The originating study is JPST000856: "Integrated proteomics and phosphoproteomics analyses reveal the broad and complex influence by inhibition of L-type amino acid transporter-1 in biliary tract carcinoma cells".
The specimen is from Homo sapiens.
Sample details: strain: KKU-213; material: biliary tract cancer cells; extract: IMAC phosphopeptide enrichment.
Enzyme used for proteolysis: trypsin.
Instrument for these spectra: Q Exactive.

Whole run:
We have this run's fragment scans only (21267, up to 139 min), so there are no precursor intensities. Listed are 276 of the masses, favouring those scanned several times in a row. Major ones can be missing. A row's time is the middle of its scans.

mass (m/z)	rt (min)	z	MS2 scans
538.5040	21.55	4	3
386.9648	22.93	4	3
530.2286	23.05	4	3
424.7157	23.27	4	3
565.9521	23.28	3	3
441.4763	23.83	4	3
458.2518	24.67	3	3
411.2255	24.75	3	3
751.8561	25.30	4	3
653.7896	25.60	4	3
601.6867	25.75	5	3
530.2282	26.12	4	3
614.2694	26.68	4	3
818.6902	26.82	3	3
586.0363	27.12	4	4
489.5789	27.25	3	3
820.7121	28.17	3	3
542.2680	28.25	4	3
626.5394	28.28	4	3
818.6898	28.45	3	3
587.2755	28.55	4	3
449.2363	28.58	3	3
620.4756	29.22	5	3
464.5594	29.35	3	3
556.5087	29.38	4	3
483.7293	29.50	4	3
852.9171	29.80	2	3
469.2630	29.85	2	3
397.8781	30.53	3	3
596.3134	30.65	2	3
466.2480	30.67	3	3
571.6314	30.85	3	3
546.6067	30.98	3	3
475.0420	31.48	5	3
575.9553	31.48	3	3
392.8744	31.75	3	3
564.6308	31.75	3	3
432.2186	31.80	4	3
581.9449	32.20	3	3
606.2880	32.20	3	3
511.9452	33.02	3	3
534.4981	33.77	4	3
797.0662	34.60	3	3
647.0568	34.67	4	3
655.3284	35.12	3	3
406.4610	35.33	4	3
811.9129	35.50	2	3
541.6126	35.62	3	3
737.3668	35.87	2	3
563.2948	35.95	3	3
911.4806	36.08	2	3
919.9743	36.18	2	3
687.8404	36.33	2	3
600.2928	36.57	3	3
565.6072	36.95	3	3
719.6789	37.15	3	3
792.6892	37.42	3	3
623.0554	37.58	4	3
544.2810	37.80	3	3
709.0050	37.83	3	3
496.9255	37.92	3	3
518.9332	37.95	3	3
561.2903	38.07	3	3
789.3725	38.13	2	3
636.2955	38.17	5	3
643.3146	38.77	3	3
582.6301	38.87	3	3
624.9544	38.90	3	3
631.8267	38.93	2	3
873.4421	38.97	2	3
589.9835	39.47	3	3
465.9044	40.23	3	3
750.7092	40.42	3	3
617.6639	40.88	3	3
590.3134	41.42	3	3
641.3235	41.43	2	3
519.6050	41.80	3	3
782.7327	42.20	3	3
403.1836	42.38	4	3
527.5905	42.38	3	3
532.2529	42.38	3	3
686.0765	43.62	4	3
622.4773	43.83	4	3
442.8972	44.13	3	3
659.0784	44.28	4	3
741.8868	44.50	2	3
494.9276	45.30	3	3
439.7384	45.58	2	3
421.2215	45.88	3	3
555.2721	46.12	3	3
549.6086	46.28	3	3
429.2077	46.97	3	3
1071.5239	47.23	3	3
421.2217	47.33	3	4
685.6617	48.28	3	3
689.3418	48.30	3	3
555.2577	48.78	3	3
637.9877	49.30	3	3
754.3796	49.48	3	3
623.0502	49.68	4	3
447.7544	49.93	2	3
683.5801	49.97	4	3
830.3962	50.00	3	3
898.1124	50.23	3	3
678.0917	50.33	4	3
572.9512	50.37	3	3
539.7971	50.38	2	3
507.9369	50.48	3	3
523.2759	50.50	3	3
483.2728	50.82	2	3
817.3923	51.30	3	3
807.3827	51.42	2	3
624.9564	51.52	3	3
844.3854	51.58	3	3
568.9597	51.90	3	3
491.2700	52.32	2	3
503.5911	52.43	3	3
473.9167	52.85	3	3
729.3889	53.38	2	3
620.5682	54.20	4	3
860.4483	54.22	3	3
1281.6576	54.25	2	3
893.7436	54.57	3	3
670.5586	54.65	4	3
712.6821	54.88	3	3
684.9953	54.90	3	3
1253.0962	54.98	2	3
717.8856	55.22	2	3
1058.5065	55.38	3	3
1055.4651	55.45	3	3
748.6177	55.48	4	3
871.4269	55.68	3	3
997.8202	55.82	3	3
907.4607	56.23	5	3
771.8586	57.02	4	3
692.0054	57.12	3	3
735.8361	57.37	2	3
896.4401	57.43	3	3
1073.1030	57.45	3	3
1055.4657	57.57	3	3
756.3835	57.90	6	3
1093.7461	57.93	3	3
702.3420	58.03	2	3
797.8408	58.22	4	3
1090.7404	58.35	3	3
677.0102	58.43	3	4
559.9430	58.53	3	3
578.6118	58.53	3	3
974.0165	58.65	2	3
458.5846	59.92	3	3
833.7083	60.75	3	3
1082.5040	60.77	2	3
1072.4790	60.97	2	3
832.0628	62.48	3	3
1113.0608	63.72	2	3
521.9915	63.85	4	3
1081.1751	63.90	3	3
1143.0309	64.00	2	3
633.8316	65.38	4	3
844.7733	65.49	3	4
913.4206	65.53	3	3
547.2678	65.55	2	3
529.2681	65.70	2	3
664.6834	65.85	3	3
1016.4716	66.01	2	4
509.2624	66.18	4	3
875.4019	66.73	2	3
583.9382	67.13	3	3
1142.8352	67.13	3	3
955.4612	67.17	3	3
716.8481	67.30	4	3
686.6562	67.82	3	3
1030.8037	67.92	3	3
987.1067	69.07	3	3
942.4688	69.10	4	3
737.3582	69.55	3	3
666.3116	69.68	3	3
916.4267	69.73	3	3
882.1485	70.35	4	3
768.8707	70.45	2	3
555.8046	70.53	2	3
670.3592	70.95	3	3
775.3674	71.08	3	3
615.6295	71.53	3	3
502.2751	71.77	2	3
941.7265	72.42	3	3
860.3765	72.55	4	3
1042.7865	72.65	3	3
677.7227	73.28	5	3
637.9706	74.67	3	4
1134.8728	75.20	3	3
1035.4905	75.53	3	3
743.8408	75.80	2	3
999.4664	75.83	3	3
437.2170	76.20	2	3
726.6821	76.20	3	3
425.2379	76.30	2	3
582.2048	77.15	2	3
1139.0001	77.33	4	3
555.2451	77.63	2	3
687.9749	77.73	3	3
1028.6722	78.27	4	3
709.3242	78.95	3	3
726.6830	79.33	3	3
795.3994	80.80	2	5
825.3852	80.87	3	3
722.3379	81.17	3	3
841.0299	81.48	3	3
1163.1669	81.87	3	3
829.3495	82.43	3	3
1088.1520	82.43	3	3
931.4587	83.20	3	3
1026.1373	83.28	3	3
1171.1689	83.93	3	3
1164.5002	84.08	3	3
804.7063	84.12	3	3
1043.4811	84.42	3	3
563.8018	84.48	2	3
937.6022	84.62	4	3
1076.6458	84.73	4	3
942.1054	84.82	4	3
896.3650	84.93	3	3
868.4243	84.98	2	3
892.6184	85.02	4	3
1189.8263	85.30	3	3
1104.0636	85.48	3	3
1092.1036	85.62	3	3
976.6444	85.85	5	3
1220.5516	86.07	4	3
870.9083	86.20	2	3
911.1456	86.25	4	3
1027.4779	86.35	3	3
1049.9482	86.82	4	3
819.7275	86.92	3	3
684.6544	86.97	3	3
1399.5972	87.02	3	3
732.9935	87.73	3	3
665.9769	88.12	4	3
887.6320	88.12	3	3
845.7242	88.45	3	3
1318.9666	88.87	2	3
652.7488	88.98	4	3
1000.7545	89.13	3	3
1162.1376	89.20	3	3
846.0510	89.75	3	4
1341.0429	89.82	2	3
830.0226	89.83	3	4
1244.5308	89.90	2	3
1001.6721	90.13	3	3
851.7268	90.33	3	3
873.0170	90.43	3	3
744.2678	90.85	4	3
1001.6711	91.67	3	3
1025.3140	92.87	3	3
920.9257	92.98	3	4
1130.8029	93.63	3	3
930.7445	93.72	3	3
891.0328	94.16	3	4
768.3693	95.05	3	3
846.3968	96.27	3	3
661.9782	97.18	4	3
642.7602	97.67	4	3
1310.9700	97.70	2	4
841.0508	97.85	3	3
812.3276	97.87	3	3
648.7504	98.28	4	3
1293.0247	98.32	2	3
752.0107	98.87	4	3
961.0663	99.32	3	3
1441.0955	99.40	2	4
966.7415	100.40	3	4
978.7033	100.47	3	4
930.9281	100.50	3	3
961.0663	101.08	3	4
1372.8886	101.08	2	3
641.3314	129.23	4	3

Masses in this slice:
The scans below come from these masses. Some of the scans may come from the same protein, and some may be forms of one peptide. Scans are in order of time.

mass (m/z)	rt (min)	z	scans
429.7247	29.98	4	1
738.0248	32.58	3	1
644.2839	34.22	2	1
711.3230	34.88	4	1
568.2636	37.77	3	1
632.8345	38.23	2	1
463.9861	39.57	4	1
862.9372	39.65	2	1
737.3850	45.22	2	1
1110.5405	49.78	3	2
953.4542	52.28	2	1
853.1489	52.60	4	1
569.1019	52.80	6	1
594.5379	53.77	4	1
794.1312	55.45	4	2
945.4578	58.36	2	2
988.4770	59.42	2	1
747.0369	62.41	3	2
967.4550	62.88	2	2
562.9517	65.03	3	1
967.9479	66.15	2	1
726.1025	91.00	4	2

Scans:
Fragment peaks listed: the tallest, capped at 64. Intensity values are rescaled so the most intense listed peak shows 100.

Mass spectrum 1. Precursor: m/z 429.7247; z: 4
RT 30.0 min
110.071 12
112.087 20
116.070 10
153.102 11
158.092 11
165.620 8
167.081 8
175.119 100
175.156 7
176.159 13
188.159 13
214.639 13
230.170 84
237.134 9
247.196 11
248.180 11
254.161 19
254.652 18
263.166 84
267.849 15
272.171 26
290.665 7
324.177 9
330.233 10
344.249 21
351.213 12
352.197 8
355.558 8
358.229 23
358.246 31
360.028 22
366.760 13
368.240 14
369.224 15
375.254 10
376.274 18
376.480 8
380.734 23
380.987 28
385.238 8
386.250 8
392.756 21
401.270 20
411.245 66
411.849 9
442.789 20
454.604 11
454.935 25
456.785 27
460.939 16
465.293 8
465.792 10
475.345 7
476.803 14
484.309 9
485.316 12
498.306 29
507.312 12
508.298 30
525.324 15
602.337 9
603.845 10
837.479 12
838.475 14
Labelled peaks:
175.119,y(1)
214.639,y(3)^2
525.324,y(4)
263.166,y(4)^2
358.229,b(1)
358.246,b(2)^2
158.092,y(1)-NH3
411.245,y(3)-NH3
507.312,y(4)-H2O
508.298,y(4)-NH3
254.652,y(4)-NH3^2
392.756,b(3)-H3PO4^2
456.785,b(4)-H3PO4^2
330.233,a(1)
351.213,internal PPR
112.087,imm(R-NH3)
230.170,tag ion
Best candidate: [+229.1629]-QK[+229.1629]S[+79.9663]QT[+79.9663]PPRR
Reliability: almost certain

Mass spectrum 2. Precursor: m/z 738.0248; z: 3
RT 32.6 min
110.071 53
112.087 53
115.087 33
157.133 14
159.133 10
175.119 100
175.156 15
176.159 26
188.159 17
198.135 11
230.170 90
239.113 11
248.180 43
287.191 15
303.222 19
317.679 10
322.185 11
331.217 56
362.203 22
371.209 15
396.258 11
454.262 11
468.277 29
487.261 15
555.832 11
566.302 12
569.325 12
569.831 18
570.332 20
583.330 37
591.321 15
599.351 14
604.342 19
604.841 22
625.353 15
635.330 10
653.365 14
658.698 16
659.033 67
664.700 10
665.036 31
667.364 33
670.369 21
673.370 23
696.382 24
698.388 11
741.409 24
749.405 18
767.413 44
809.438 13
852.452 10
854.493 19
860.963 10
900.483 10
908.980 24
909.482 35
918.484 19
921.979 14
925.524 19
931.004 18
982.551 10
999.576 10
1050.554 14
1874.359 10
Labelled peaks:
175.119,y(1)
322.185,y(6)^2
331.217,b(1)
468.277,b(2)
569.325,b(3)
670.369,b(4)
741.409,b(5)
371.209,b(5)^2
854.493,b(6)
925.524,b(7)
982.551,b(8)
569.831,b(9)^2
625.353,y(6)-H2O
809.438,y(8)-H3PO4
362.203,b(5)-H2O^2
454.262,b(7)-H2O^2
604.342,b(10)-H3PO4^2
303.222,a(1)
110.071,imm(H)
112.087,imm(R-NH3)
230.170,tag ion
570.332,b(9)^2 M+1
604.841,b(10)-H3PO4^2 M+1
Best candidate: [+229.1629]-THTTALAGRS[+79.9663]PS[+79.9663]PASGRR
Reliability: about even
Alternatives: [+229.1629]-THTTALAGRS[+79.9663]PSPAS[+79.9663]GRR - less likely
These differ only in where the modification sits.

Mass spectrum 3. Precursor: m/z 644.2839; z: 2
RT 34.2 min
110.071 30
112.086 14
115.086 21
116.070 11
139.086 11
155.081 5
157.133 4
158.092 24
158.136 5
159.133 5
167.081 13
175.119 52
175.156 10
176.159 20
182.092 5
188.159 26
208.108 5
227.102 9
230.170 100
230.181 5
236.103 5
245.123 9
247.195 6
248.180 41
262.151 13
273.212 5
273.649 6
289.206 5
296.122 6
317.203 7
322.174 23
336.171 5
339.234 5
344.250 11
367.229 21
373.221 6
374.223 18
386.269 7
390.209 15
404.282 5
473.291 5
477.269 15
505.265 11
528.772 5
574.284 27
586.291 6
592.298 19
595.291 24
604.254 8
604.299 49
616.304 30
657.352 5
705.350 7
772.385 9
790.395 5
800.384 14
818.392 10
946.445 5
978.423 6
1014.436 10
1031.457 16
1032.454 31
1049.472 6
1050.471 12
Labelled peaks:
175.119,y(1)
262.151,y(2)
390.209,y(3)
616.304,y(5)
317.203,b(1)
374.223,b(2)
505.265,b(3)
158.092,y(1)-NH3
245.123,y(2)-NH3
574.284,b(4)-H3PO4
800.384,b(6)-H3PO4
289.206,a(1)
477.269,a(3)
595.291,parent-H3PO4^2
112.086,imm(R-NH3)
230.170,tag ion
Best candidate: [+229.1629]-SGMS[+79.9663]PEQSR
Reliability: almost certain

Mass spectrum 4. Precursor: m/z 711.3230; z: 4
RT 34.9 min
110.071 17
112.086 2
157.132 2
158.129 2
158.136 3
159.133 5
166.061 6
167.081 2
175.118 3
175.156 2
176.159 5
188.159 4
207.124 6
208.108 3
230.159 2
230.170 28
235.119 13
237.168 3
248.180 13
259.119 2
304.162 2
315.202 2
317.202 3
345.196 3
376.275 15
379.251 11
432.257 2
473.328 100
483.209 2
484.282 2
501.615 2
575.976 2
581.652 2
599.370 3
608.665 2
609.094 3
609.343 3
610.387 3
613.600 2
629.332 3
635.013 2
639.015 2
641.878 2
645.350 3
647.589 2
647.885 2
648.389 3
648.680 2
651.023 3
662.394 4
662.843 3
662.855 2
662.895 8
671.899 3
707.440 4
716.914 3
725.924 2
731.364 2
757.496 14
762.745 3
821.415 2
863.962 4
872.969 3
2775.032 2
Labelled peaks:
376.275,y(1)
473.328,y(2)
237.168,y(2)^2
610.387,y(3)
707.440,y(4)
317.202,b(1)
757.496,b(3)-H3PO4
379.251,b(3)-H3PO4^2
207.124,internal PH-CO
235.119,internal PH
110.071,imm(H)
112.086,imm(R-NH3)
230.170,tag ion
Best candidate: [+229.1629]-SK[+229.1629]T[+79.9663]PSRQS[+79.9663]HSS[+79.9663]SS[+79.9663]PHPK[+229.1629]
Reliability: less likely
Alternatives: [+229.1629]-SK[+229.1629]T[+79.9663]PS[+79.9663]RQS[+79.9663]HSSSS[+79.9663]PHPK[+229.1629] - less likely; [+229.1629]-SK[+229.1629]T[+79.9663]PSRQSHS[+79.9663]S[+79.9663]SS[+79.9663]PHPK[+229.1629] - less likely; [+229.1629]-SK[+229.1629]T[+79.9663]PS[+79.9663]RQSHSS[+79.9663]SS[+79.9663]PHPK[+229.1629] - less likely
These differ only in where the modification sits.

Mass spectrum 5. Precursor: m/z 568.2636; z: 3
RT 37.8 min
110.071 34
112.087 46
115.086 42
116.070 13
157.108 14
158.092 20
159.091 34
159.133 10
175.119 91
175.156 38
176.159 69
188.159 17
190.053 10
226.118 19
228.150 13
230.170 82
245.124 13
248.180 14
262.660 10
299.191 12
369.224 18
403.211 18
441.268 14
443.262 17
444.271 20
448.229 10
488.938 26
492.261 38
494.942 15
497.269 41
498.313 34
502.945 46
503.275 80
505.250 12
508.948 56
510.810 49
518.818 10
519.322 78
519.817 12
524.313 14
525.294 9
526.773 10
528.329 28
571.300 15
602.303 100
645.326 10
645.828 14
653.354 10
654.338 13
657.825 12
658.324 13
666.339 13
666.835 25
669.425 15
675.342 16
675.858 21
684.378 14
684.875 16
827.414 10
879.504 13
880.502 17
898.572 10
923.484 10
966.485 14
Labelled peaks:
175.119,y(1)
448.229,y(3)
505.250,y(4)
602.303,y(5)
492.261,y(8)^2
157.108,y(1)-H2O
158.092,y(1)-NH3
245.124,y(2)-NH3
966.485,y(8)-NH3
526.773,y(9)-H3PO4^2
228.150,b(2)-H3PO4^2
112.087,imm(R-NH3)
159.091,imm(W)
230.170,tag ion
Best candidate: [+229.1629]-S[+79.9663]RS[+79.9663]PQRPGWSR
Reliability: almost certain

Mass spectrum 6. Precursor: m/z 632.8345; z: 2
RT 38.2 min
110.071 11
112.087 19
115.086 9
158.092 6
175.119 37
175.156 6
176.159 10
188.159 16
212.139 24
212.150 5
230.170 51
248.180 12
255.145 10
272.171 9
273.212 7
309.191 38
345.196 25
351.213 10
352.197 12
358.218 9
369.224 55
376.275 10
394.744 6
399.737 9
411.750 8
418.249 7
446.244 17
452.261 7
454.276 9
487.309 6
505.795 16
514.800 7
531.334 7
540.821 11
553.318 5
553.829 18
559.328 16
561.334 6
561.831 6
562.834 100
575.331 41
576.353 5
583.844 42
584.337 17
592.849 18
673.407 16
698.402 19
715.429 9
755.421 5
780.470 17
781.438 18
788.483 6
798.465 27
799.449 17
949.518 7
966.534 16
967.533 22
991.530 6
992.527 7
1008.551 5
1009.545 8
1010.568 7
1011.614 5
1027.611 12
Labelled peaks:
175.119,y(1)
272.171,y(2)
369.224,y(3)
345.196,b(1)
446.244,b(2)
559.328,b(3)
715.429,b(4)
358.218,b(4)^2
158.092,y(1)-NH3
255.145,y(2)-NH3
351.213,y(3)-H2O
352.197,y(3)-NH3
452.261,y(4)-H3PO4
411.750,y(7)-H3PO4^2
698.402,b(4)-NH3
798.465,b(5)-H3PO4
399.737,b(5)-H3PO4^2
418.249,a(2)
531.334,a(3)
583.844,parent-H3PO4^2
112.087,imm(R-NH3)
230.170,tag ion
Best candidate: [+229.1629]-DTLRT[+79.9663]PPR
Reliability: almost certain

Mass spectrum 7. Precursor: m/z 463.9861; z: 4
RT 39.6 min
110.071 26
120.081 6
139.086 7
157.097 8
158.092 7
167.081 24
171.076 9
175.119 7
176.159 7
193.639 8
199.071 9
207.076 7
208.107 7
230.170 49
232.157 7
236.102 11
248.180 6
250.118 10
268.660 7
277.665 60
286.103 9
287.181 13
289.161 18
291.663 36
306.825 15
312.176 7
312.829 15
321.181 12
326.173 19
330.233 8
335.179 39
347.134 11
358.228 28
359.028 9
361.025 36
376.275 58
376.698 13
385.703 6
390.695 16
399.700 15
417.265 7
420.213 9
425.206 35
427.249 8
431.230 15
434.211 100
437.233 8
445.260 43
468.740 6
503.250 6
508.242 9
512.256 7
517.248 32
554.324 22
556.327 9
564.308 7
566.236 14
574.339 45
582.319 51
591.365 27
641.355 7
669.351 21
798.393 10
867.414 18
Labelled peaks:
376.275,y(1)
232.157,y(2)^2
591.365,y(3)
358.228,b(1)
445.260,b(2)
582.319,b(3)
291.663,b(3)^2
669.351,b(4)
335.179,b(4)^2
798.393,b(5)
399.700,b(5)^2
574.339,y(3)-NH3
287.181,y(3)-H2O^2
427.249,b(2)-H2O
564.308,b(3)-H2O
326.173,b(4)-H2O^2
390.695,b(5)-H2O^2
867.414,b(6)-H3PO4
434.211,b(6)-H3PO4^2
566.236,b(8)-H2O^2
330.233,a(1)
417.265,a(2)
554.324,a(3)
641.355,a(4)
110.071,imm(H)
230.170,tag ion
Best candidate: [+229.1629]-QSHSES[+79.9663]PSLQSK[+229.1629]
Reliability: almost certain

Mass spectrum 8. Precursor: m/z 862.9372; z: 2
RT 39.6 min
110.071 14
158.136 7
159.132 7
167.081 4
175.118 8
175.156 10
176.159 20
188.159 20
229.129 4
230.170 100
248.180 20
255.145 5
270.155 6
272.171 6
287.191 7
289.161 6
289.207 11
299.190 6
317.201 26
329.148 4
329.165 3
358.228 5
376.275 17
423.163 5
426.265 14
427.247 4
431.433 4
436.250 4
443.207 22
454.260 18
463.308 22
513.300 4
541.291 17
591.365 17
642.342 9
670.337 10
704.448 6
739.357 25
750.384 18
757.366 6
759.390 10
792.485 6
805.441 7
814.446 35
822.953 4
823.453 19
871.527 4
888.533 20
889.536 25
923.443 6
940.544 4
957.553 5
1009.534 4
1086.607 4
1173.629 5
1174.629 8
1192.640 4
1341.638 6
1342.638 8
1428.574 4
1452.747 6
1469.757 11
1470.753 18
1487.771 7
Compared with scan 7, this peptide measures about 128.06 Da lighter. Recurring here: scan 7's y(1) and y(3). Moved by the same mass: that scan's b(2) to 317.201 (b(1) here), b(3) to 454.260 (b(2) here), b(4) to 541.291 (b(3) here), b(5) to 670.337 (b(4) here).
Labelled peaks:
376.275,y(1)
463.308,y(2)
591.365,y(3)
704.448,y(4)
888.533,y(6)
317.201,b(1)
454.260,b(2)
541.291,b(3)
670.337,b(4)
957.553,y(7)-H3PO4
1173.629,y(9)-H3PO4
436.250,b(2)-H2O
739.357,b(5)-H3PO4
923.443,b(7)-H3PO4
289.207,a(1)
426.265,a(2)
513.300,a(3)
642.342,a(4)
110.071,imm(H)
230.170,tag ion
Best candidate: [+229.1629]-SHSES[+79.9663]PSLQSK[+229.1629]
Reliability: highly likely
Alternatives: [+229.1629]-SHSESPS[+79.9663]LQSK[+229.1629] - less likely
These differ only in where the modification sits.

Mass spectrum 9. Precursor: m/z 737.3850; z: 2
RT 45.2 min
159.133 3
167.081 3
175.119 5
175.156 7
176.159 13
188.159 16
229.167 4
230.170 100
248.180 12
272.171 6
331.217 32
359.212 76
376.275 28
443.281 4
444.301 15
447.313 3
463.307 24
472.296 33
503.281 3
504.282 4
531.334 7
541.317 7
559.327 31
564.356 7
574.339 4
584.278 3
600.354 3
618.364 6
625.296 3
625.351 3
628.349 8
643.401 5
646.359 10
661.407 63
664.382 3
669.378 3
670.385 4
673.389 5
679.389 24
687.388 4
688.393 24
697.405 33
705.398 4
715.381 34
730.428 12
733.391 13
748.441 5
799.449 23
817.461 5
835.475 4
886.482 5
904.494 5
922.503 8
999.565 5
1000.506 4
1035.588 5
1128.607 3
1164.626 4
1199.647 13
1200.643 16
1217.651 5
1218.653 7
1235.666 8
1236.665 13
Labelled peaks:
376.275,y(1)
463.307,y(2)
564.356,y(3)
661.407,y(4)
359.212,b(1)
472.296,b(2)
559.327,b(3)
646.359,b(4)
643.401,y(4)-H2O
730.428,y(5)-H3PO4
817.461,y(6)-H3PO4
904.494,y(7)-H3PO4
541.317,b(3)-H2O
628.349,b(4)-H2O
715.381,b(5)-H3PO4
1000.506,b(8)-H3PO4
331.217,a(1)
444.301,a(2)
531.334,a(3)
618.364,a(4)
688.393,parent-H3PO4^2
230.170,tag ion
Best candidate: [+229.1629]-EISSS[+79.9663]PTSK[+229.1629]
Reliability: highly likely

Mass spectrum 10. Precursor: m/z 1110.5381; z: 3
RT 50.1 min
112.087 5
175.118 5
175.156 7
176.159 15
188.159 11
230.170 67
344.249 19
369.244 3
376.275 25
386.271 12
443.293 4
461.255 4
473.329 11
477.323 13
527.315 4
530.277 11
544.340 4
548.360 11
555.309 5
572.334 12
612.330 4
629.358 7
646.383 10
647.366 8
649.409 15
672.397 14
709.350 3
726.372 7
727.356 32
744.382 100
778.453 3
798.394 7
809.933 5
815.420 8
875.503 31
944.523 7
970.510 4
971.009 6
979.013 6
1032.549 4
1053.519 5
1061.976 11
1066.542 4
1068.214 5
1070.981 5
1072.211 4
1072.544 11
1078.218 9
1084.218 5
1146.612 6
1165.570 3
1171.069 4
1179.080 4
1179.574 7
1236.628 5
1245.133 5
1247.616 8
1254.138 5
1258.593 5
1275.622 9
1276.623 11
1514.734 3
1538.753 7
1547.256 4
Labelled peaks:
376.275,y(1)
477.323,y(2)
548.360,y(3)
649.409,y(4)
778.453,y(5)
875.503,y(6)
1146.612,y(9)
809.933,y(13)^2
386.271,b(1)
443.293,b(2)
572.334,b(3)
629.358,b(4)
744.382,b(5)
815.420,b(6)
530.277,b(8)^2
1275.622,b(10)
944.523,y(7)-H2O
1032.549,y(8)-NH3
979.013,y(17)-H3PO4^2
555.309,b(3)-NH3
612.330,b(4)-NH3
726.372,b(5)-H2O
727.356,b(5)-NH3
798.394,b(6)-NH3
1258.593,b(10)-NH3
544.340,a(3)
1247.616,a(10)
112.087,imm(R-NH3)
230.170,tag ion
1276.623,b(10) M+1
Best candidate: [+229.1629]-RGEGDAPFSEPGTT[+79.9663]STQRPSSPETATK[+229.1629]
Reliability: less likely
Alternatives: [+229.1629]-RGEGDAPFSEPGT[+79.9663]TSTQRPSSPETATK[+229.1629] - less likely; [+229.1629]-RGEGDAPFSEPGTTSTQRPSS[+79.9663]PETATK[+229.1629] - less likely; [+229.1629]-RGEGDAPFSEPGTTS[+79.9663]TQRPSSPETATK[+229.1629] - less likely
These differ only in where the modification sits.

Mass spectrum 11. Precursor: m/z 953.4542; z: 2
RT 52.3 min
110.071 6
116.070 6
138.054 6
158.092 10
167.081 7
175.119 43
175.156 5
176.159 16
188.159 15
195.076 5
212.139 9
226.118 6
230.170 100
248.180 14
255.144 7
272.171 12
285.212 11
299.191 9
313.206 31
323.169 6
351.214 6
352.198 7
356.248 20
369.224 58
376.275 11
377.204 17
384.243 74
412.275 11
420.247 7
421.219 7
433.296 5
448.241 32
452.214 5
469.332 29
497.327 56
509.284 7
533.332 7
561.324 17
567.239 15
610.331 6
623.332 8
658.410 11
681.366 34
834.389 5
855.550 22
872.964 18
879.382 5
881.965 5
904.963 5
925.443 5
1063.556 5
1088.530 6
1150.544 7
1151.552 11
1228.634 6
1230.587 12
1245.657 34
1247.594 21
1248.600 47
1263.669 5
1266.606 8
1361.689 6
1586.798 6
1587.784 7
Labelled peaks:
175.119,y(1)
272.171,y(2)
369.224,y(3)
377.204,b(1)
448.241,b(2)
561.324,b(3)
158.092,y(1)-NH3
255.144,y(2)-NH3
351.214,y(3)-H2O
352.198,y(3)-NH3
509.284,y(5)-H3PO4
610.331,y(6)-H3PO4
681.366,y(7)-H3PO4
925.443,y(9)-H3PO4
1150.544,y(11)-H3PO4
1247.594,y(12)-H3PO4
384.243,b(2)-CH4SO
497.327,b(3)-CH4SO
1063.556,b(8)-CH4SO
420.247,a(2)
533.332,a(3)
323.169,internal PPQ
452.214,internal PPQE
567.239,internal PPQED
230.170,tag ion
Best candidate: [+229.1629]-M[+15.9949]ALPPQEDATAS[+79.9663]PPR
Reliability: highly likely
Alternatives: [+229.1629]-M[+15.9949]ALPPQEDAT[+79.9663]ASPPR - less likely
These differ only in where the modification sits.

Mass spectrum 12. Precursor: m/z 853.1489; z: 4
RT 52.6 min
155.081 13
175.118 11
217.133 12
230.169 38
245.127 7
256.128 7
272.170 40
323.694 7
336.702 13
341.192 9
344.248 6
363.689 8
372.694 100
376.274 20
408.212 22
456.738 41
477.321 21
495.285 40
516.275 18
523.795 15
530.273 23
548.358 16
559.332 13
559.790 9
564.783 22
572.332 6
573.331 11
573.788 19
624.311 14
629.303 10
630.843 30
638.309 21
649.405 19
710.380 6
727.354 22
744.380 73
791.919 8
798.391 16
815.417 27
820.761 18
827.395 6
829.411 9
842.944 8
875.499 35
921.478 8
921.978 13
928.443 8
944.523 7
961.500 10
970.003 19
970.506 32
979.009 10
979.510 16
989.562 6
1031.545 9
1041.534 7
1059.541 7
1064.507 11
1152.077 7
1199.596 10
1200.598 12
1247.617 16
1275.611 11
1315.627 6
Labelled peaks:
376.274,y(1)
477.321,y(2)
548.358,y(3)
649.405,y(4)
875.499,y(6)
572.332,b(3)
744.380,b(5)
372.694,b(5)^2
815.417,b(6)
408.212,b(6)^2
456.738,b(7)^2
1059.541,b(8)
530.273,b(8)^2
573.788,b(9)^2
1275.611,b(10)
638.309,b(10)^2
944.523,y(7)-H3PO4
1031.545,y(8)-H3PO4
516.275,y(8)-H3PO4^2
727.354,b(5)-NH3
363.689,b(5)-H2O^2
798.391,b(6)-NH3
1041.534,b(8)-H2O
564.783,b(9)-H2O^2
629.303,b(10)-H2O^2
1247.617,a(10)
155.081,internal PG
217.133,internal PF-CO
245.127,internal PF
256.128,internal PGT
341.192,internal RPS
230.169,tag ion
Best candidate: [+229.1629]-RGEGDAPFSEPGTTS[+79.9663]TQRPSS[+79.9663]PETATK[+229.1629]
Reliability: less likely
Alternatives: [+229.1629]-RGEGDAPFSEPGTT[+79.9663]STQRPSS[+79.9663]PETATK[+229.1629] - less likely; [+229.1629]-RGEGDAPFSEPGTTST[+79.9663]QRPSS[+79.9663]PETATK[+229.1629] - less likely; [+229.1629]-RGEGDAPFSEPGT[+79.9663]TSTQRPSS[+79.9663]PETATK[+229.1629] - less likely
These differ only in where the modification sits.

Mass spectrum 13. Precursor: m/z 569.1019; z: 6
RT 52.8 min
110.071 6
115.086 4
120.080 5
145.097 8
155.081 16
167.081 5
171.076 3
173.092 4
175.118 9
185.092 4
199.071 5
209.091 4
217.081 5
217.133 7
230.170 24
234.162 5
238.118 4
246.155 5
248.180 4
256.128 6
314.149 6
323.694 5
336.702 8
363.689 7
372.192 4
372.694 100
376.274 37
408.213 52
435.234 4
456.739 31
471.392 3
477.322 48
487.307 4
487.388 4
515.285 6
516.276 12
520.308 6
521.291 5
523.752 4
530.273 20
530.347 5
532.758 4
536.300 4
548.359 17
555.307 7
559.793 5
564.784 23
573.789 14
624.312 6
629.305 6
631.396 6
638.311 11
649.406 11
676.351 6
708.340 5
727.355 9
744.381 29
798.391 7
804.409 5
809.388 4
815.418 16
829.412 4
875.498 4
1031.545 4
Labelled peaks:
376.274,y(1)
477.322,y(2)
548.359,y(3)
649.406,y(4)
875.498,y(6)
744.381,b(5)
372.694,b(5)^2
815.418,b(6)
408.213,b(6)^2
456.739,b(7)^2
530.273,b(8)^2
530.347,y(3)-H2O
631.396,y(4)-H2O
1031.545,y(8)-H3PO4
516.276,y(8)-H3PO4^2
555.307,b(3)-NH3
727.355,b(5)-NH3
363.689,b(5)-H2O^2
798.391,b(6)-NH3
564.784,b(9)-H3PO4^2
629.305,b(10)-H3PO4^2
145.097,internal TA-CO
155.081,internal PG
167.081,internal PS-H2O
173.092,internal TA
185.092,internal PS
238.118,internal PGT-H2O
256.128,internal PGT
120.080,imm(F)
230.170,tag ion
Best candidate: [+229.1629]-RGEGDAPFS[+79.9663]EPGTTSTQRPSS[+79.9663]PETATK[+229.1629]
Reliability: less likely
Alternatives: [+229.1629]-RGEGDAPFS[+79.9663]EPGTTS[+79.9663]TQRPSSPETATK[+229.1629] - less likely; [+229.1629]-RGEGDAPFSEPGTTS[+79.9663]TQRPSS[+79.9663]PETATK[+229.1629] - less likely; [+229.1629]-RGEGDAPFS[+79.9663]EPGTTSTQRPS[+79.9663]SPETATK[+229.1629] - less likely
These differ only in where the modification sits.

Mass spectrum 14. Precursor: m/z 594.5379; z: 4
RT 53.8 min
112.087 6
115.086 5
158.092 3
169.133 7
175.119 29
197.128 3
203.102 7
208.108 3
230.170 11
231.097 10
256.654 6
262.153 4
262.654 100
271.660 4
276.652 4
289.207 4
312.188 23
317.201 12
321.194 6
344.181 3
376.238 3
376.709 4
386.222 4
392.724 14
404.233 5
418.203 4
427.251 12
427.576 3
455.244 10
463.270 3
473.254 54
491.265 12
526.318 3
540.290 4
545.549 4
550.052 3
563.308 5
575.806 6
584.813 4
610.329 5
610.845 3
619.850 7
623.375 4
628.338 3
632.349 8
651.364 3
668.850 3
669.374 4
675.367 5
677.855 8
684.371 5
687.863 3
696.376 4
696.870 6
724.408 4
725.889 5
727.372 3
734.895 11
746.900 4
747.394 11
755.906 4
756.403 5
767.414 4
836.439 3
Labelled peaks:
175.119,y(1)
418.203,y(3)
392.724,y(6)^2
262.153,y(6)^3
317.201,b(1)
404.233,b(2)
158.092,y(1)-NH3
767.414,y(6)-NH3
755.906,y(13)-H3PO4^2
386.222,b(2)-H2O
473.254,b(3)-H3PO4
669.374,b(5)-H3PO4
289.207,a(1)
376.238,a(2)
344.181,internal TEL
610.329,internal PIRQD
112.087,imm(R-NH3)
230.170,tag ion
756.403,y(13)-H3PO4^2 M+1
Best candidate: [+229.1629]-SSS[+79.9663]PVTELASRS[+79.9663]PIRQDR
Reliability: more likely than not
Alternatives: [+229.1629]-SSS[+79.9663]PVTELAS[+79.9663]RSPIRQDR - less likely; [+229.1629]-SSS[+79.9663]PVT[+79.9663]ELASRSPIRQDR - less likely
These differ only in where the modification sits.

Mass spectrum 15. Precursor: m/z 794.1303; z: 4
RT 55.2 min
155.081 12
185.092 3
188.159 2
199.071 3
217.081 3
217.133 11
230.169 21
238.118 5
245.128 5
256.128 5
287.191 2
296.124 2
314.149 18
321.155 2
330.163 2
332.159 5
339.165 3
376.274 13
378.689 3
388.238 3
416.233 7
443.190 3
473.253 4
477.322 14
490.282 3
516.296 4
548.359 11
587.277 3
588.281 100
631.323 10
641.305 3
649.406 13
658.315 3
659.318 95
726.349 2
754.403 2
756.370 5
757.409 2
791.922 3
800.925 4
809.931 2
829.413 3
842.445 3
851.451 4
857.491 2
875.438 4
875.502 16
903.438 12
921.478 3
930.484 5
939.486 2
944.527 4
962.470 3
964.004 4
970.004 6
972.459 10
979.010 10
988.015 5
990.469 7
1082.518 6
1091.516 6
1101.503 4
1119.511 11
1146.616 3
Labelled peaks:
376.274,y(1)
477.322,y(2)
548.359,y(3)
649.406,y(4)
875.502,y(6)
287.191,b(1)
416.233,b(2)
473.253,b(3)
588.281,b(4)
659.318,b(5)
756.370,b(6)
903.438,b(7)
990.469,b(8)
1119.511,b(9)
857.491,y(6)-H2O
944.527,y(7)-H3PO4
757.409,y(12)-H3PO4^2
800.925,y(13)-H3PO4^2
851.451,y(14)-H3PO4^2
930.484,y(16)-H3PO4^2
979.010,y(17)-H3PO4^2
641.305,b(5)-H2O
972.459,b(8)-H2O
1101.503,b(9)-H2O
388.238,a(2)
631.323,a(5)
875.438,a(7)
962.470,a(8)
1091.516,a(9)
155.081,internal PG
185.092,internal PS
199.071,internal SE-H2O
217.081,internal SE
217.133,internal PF-CO
238.118,internal PGT-H2O
245.128,internal PF
256.128,internal PGT
314.149,internal PFS-H2O
332.159,internal PFS
230.169,tag ion
Best candidate: [+229.1629]-GEGDAPFSEPGTTSTQRPSS[+79.9663]PETATK[+229.1629]
Reliability: about even
Alternatives: [+229.1629]-GEGDAPFSEPGTTST[+79.9663]QRPSSPETATK[+229.1629] - less likely; [+229.1629]-GEGDAPFSEPGTTS[+79.9663]TQRPSSPETATK[+229.1629] - less likely; [+229.1629]-GEGDAPFSEPGTTSTQRPS[+79.9663]SPETATK[+229.1629] - less likely
These differ only in where the modification sits.

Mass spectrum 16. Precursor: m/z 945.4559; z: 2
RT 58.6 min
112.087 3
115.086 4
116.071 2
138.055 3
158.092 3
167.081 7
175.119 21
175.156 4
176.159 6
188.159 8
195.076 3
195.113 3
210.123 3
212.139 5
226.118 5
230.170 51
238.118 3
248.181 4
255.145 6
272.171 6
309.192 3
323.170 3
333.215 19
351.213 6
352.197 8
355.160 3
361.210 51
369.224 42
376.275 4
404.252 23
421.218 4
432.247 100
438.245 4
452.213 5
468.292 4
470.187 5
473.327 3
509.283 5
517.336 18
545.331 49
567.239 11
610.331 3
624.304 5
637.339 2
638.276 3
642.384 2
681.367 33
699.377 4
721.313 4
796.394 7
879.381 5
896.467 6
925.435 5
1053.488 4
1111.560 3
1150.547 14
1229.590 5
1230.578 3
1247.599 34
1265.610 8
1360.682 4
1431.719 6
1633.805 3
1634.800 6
Against scan 11, the neutral mass is about 16.00 Da lighter. Recurring here: scan 11's y(1), y(2) and y(3). Moved by the same mass: scan 11's b(1) to 361.210, b(2) to 432.247, b(3) to 545.331.
Labelled peaks:
175.119,y(1)
272.171,y(2)
369.224,y(3)
361.210,b(1)
432.247,b(2)
545.331,b(3)
642.384,b(4)
1111.560,b(8)
158.092,y(1)-NH3
255.145,y(2)-NH3
351.213,y(3)-H2O
352.197,y(3)-NH3
438.245,y(4)-H3PO4
509.283,y(5)-H3PO4
610.331,y(6)-H3PO4
681.367,y(7)-H3PO4
796.394,y(8)-H3PO4
925.435,y(9)-H3PO4
1053.488,y(10)-H3PO4
567.239,y(10)-H2O^2
1150.547,y(11)-H3PO4
1247.599,y(12)-H3PO4
624.304,y(12)-H3PO4^2
1360.682,y(13)-H3PO4
1431.719,y(14)-H3PO4
333.215,a(1)
404.252,a(2)
517.336,a(3)
896.467,parent-H3PO4^2
195.113,internal PP
226.118,internal PQ
323.170,internal PPQ
355.160,internal PQE
452.213,internal PPQE
470.187,internal PQED
638.276,internal PPQEDA
112.087,imm(R-NH3)
230.170,tag ion
Best candidate: [+229.1629]-MALPPQEDATAS[+79.9663]PPR
Reliability: highly likely
Alternatives: [+229.1629]-MALPPQEDAT[+79.9663]ASPPR - less likely
These differ only in where the modification sits.

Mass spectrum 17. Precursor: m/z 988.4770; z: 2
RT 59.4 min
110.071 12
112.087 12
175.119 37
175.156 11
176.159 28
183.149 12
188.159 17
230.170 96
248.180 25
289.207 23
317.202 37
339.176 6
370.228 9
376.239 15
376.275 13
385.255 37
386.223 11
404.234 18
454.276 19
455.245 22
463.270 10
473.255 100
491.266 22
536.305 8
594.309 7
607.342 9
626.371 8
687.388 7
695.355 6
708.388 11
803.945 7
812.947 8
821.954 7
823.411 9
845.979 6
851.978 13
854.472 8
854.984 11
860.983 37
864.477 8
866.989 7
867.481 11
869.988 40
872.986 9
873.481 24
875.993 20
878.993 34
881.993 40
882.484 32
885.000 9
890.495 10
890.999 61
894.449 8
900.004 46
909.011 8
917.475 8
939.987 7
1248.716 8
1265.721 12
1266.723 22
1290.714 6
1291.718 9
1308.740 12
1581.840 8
Labelled peaks:
175.119,y(1)
385.255,y(3)
317.202,b(1)
404.234,b(2)
491.266,b(3)
687.388,b(5)
917.475,b(7)
454.276,y(4)-H3PO4
386.223,b(2)-H2O
473.255,b(3)-H2O
289.207,a(1)
376.239,a(2)
463.270,a(3)
112.087,imm(R-NH3)
230.170,tag ion
Best candidate: [+229.1629]-SSSPVTELAS[+79.9663]RS[+79.9663]PIR
Reliability: highly likely
Alternatives: [+229.1629]-SSSPVT[+79.9663]ELASRS[+79.9663]PIR - less likely
These differ only in where the modification sits.

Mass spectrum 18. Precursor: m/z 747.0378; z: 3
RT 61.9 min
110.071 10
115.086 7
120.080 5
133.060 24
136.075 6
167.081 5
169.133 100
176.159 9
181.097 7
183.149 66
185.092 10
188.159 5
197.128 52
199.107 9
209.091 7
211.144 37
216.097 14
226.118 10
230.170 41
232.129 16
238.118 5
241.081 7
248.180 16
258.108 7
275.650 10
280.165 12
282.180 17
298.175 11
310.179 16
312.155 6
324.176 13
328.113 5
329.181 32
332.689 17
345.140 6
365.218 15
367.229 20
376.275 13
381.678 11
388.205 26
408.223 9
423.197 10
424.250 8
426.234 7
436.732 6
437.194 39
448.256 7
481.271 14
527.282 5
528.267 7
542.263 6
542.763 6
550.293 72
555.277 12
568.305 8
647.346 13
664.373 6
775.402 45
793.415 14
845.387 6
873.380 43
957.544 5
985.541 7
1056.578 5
Labelled peaks:
133.060,y(1)
232.129,y(2)
329.181,y(3)
367.229,b(1)
424.250,b(2)
481.271,b(3)
873.380,b(6)
437.194,b(6)^2
542.263,b(8)^2
312.155,y(3)-NH3
550.293,b(4)-H3PO4
275.650,b(4)-H3PO4^2
647.346,b(5)-H3PO4
324.176,b(5)-H3PO4^2
775.402,b(6)-H3PO4
388.205,b(6)-H3PO4^2
436.732,b(7)-H3PO4^2
985.541,b(8)-H3PO4
1056.578,b(9)-H3PO4
845.387,a(6)
280.165,internal PLS-H2O
282.180,internal PLA
298.175,internal PLS
345.140,internal SQE
426.234,internal PLSQ
555.277,internal PLSQE
110.071,imm(H)
230.170,tag ion
542.763,b(8)^2 M+1
Best candidate: [+229.1629]-HGGS[+79.9663]PQPLATTPLSQEPVN
Reliability: almost certain

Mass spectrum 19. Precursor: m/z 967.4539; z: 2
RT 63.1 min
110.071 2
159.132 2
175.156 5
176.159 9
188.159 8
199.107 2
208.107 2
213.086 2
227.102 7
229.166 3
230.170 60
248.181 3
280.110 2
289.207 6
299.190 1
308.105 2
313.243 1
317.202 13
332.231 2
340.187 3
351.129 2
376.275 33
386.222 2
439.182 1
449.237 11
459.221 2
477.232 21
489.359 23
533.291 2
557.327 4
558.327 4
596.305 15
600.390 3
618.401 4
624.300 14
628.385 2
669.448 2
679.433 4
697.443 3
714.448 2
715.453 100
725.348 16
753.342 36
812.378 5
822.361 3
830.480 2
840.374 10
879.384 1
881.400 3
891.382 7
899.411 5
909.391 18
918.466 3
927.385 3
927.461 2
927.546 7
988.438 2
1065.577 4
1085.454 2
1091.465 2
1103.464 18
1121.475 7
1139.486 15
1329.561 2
Labelled peaks:
376.275,y(1)
489.359,y(2)
618.401,y(3)
715.453,y(4)
830.480,y(5)
317.202,b(1)
477.232,b(2)
624.300,b(3)
753.342,b(4)
840.374,b(5)
600.390,y(3)-H2O
697.443,y(4)-H2O
459.221,b(2)-H2O
822.361,b(5)-H2O
909.391,b(6)-H3PO4
1121.475,b(8)-H3PO4
289.207,a(1)
449.237,a(2)
596.305,a(3)
725.348,a(4)
812.378,a(5)
918.466,parent-H3PO4^2
199.107,internal PE-CO
213.086,internal PD
227.102,internal PE
280.110,internal C[+57.0215]F-CO
308.105,internal C[+57.0215]F
340.187,internal PEL
439.182,internal PDPE
230.170,tag ion
Best candidate: [+229.1629]-SC[+57.0215]FESS[+79.9663]PDPELK[+229.1629]
Reliability: almost certain

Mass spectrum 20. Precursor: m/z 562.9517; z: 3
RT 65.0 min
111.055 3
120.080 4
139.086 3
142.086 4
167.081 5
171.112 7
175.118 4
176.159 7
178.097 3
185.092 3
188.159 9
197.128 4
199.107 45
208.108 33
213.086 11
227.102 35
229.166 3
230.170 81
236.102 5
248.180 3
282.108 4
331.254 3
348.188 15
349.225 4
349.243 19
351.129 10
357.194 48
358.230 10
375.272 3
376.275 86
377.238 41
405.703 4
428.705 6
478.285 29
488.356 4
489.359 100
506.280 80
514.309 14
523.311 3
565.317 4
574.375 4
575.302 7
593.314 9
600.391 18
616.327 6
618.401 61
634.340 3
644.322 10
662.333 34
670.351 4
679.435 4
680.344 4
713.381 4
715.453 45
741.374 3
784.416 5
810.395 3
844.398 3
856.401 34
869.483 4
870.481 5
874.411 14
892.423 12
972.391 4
Compared with scan 19, the neutral mass is about 247.06 Da lighter. The peaks in common include that scan's y(1), y(2), y(3) and y(4). Moved by the same mass: that scan's b(3) to 377.238 (b(1) here), b(4) to 506.280 (b(2) here), b(5) to 593.314 (b(3) here).
Labelled peaks:
376.275,y(1)
489.359,y(2)
618.401,y(3)
715.453,y(4)
358.230,y(4)^2
377.238,b(1)
506.280,b(2)
593.314,b(3)
972.391,b(6)
600.391,y(3)-H2O
349.225,y(4)-H2O^2
575.302,b(3)-H2O
662.333,b(4)-H3PO4
874.411,b(6)-H3PO4
349.243,a(1)
478.285,a(2)
565.317,a(3)
185.092,internal PD-CO
199.107,internal PE-CO
213.086,internal PD
227.102,internal PE
120.080,imm(F)
230.170,tag ion
Best candidate: [+229.1629]-FESS[+79.9663]PDPELK[+229.1629]
Reliability: almost certain

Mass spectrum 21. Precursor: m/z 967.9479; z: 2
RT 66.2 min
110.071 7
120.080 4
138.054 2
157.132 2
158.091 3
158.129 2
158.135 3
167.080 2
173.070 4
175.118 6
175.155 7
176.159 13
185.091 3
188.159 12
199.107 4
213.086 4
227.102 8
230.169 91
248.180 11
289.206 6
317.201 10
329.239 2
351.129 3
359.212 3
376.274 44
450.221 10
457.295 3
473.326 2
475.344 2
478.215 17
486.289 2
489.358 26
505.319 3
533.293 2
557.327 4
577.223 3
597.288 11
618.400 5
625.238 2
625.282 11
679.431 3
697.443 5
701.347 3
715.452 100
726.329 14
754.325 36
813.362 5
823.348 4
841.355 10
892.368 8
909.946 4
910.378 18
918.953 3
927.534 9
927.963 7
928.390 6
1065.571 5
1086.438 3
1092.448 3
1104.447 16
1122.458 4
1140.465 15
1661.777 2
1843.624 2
Labelled peaks:
376.274,y(1)
489.358,y(2)
618.400,y(3)
715.452,y(4)
927.534,y(6)
317.201,b(1)
697.443,y(4)-H2O
289.206,a(1)
120.080,imm(F)
230.169,tag ion
Best candidate: [+229.1629]-SC[+57.0215]FESS[+79.9663]PDPELK[+229.1629] isolated at M+1
Reliability: about even
Alternatives: [+229.1629]-SC[+57.0215]FES[+79.9663]SPDPELK[+229.1629] isolated at M+1 - less likely
These differ only in where the modification sits.

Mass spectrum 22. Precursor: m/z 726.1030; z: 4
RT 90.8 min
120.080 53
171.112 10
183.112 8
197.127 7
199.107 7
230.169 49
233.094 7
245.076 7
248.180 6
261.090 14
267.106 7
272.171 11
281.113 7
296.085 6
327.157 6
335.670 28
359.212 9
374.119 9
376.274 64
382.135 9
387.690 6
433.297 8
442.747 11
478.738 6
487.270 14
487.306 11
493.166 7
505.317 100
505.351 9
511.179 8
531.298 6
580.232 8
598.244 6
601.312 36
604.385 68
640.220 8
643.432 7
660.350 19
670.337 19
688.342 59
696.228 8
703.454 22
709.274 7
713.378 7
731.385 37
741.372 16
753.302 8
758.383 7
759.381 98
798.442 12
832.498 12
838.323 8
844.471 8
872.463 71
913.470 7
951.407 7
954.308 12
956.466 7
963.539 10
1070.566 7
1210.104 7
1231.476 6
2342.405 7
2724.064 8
Labelled peaks:
376.274,y(1)
505.317,y(2)
604.385,y(3)
703.454,y(4)
832.498,y(5)
963.539,y(6)
359.212,b(1)
487.270,b(2)
601.312,b(3)
688.342,b(4)
759.381,b(5)
872.463,b(6)
1070.566,b(8)
487.306,y(2)-H2O
670.337,b(4)-H2O
741.372,b(5)-H2O
660.350,a(4)
731.385,a(5)
844.471,a(6)
171.112,internal PT-CO
199.107,internal PT
233.094,internal ME-CO
245.076,internal DE
261.090,internal ME
374.119,internal DEE
230.169,tag ion
Best candidate: [+229.1629]-EQNSALPTSS[+79.9663]QDEELMEVVEK[+229.1629]
Reliability: about even
Alternatives: [+229.1629]-EQNSALPTS[+79.9663]SQDEELMEVVEK[+229.1629] - about even
These differ only in where the modification sits.

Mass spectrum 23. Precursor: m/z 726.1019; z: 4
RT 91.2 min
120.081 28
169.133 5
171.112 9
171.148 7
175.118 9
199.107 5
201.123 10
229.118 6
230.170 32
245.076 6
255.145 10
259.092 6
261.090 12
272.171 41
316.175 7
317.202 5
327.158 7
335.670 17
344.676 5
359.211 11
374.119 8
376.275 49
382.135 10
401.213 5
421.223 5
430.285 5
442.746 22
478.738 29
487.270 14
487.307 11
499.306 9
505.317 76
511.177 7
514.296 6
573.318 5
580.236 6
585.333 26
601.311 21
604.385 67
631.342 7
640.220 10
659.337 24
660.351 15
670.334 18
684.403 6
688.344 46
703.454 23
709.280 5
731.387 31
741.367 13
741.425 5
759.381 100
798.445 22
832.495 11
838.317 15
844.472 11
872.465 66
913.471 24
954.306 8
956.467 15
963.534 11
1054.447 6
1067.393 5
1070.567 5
Labelled peaks:
376.275,y(1)
505.317,y(2)
604.385,y(3)
703.454,y(4)
832.495,y(5)
963.534,y(6)
359.211,b(1)
487.270,b(2)
601.311,b(3)
688.344,b(4)
759.381,b(5)
872.465,b(6)
1070.567,b(8)
487.307,y(2)-H2O
659.337,y(9)-NH3^2
670.334,b(4)-H2O
741.367,b(5)-H2O
573.318,a(3)
660.351,a(4)
731.387,a(5)
844.472,a(6)
171.112,internal PT-CO
199.107,internal PT
201.123,internal EV-CO
229.118,internal EV
245.076,internal DE
259.092,internal EE
261.090,internal ME
374.119,internal DEE
230.170,tag ion
Best candidate: [+229.1629]-EQNSALPTSS[+79.9663]QDEELMEVVEK[+229.1629]
Reliability: about even
Alternatives: [+229.1629]-EQNSALPTS[+79.9663]SQDEELMEVVEK[+229.1629] - about even; [+229.1629]-EQNSALPT[+79.9663]SSQDEELMEVVEK[+229.1629] - less likely
These differ only in where the modification sits.

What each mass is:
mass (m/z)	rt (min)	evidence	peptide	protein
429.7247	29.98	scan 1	[+229.1629]-QK[+229.1629]S[+79.9663]QT[+79.9663]PPRR	SRRM2
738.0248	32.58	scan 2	[+229.1629]-THTTALAGRS[+79.9663]PS[+79.9663]PASGRR (site uncertain)	SRRM2
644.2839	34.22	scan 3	[+229.1629]-SGMS[+79.9663]PEQSR	SRRM2
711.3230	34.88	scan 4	[+229.1629]-SK[+229.1629]T[+79.9663]PSRQS[+79.9663]HSS[+79.9663]SS[+79.9663]PHPK[+229.1629] (only a guess)	SRRM2, if the peptide is right
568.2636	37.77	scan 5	[+229.1629]-S[+79.9663]RS[+79.9663]PQRPGWSR	SRRM2
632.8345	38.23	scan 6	[+229.1629]-DTLRT[+79.9663]PPR	SRRM2
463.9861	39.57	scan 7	[+229.1629]-QSHSES[+79.9663]PSLQSK[+229.1629]	SRRM2
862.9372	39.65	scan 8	[+229.1629]-SHSES[+79.9663]PSLQSK[+229.1629] (site uncertain)	SRRM2
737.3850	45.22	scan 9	[+229.1629]-EISSS[+79.9663]PTSK[+229.1629]	SRRM2
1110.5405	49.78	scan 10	[+229.1629]-RGEGDAPFSEPGTT[+79.9663]STQRPSSPETATK[+229.1629] (site uncertain)	SRRM2
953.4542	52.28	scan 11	[+229.1629]-M[+15.9949]ALPPQEDATAS[+79.9663]PPR (site uncertain)	SRRM2
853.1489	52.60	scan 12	[+229.1629]-RGEGDAPFSEPGTTS[+79.9663]TQRPSS[+79.9663]PETATK[+229.1629] (only a guess)	SRRM2, if the peptide is right
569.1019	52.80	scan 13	[+229.1629]-RGEGDAPFS[+79.9663]EPGTTSTQRPSS[+79.9663]PETATK[+229.1629] (only a guess)	SRRM2, if the peptide is right
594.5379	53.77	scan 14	[+229.1629]-SSS[+79.9663]PVTELASRS[+79.9663]PIRQDR (site uncertain)	SRRM2
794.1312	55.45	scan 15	[+229.1629]-GEGDAPFSEPGTTSTQRPSS[+79.9663]PETATK[+229.1629] (site uncertain)	SRRM2
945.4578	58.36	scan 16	[+229.1629]-MALPPQEDATAS[+79.9663]PPR (site uncertain)	SRRM2
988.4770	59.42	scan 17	[+229.1629]-SSSPVTELAS[+79.9663]RS[+79.9663]PIR (site uncertain)	SRRM2
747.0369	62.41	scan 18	[+229.1629]-HGGS[+79.9663]PQPLATTPLSQEPVN	SRRM2
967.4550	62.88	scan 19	[+229.1629]-SC[+57.0215]FESS[+79.9663]PDPELK[+229.1629]	SRRM2
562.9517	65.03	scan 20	[+229.1629]-FESS[+79.9663]PDPELK[+229.1629]	SRRM2
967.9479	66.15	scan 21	[+229.1629]-SC[+57.0215]FESS[+79.9663]PDPELK[+229.1629] isolated at M+1 (only a guess)	SRRM2, if the peptide is right
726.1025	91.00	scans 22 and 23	[+229.1629]-EQNSALPTSS[+79.9663]QDEELMEVVEK[+229.1629] (site uncertain)	SRRM2

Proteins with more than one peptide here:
- Scans 1, 2, 3, 5, 6, 7, 8, 9, 10, 11, 14, 15, 16, 17, 18, 19, 20, 22 and 23: 17 peptides of Serine/arginine repetitive matrix protein 2 (SRRM2, Q9UQ35). These scans cover residues 286-329, 374-392, 452-460, 534-544, 788-796, 871-882, 1078-1089, 1101-1118, 1129-1137, 1168-1182, 1204-1211 and 1224-1244 of its 2752 residues. Scans 4, 12, 13 and 21 may belong here too.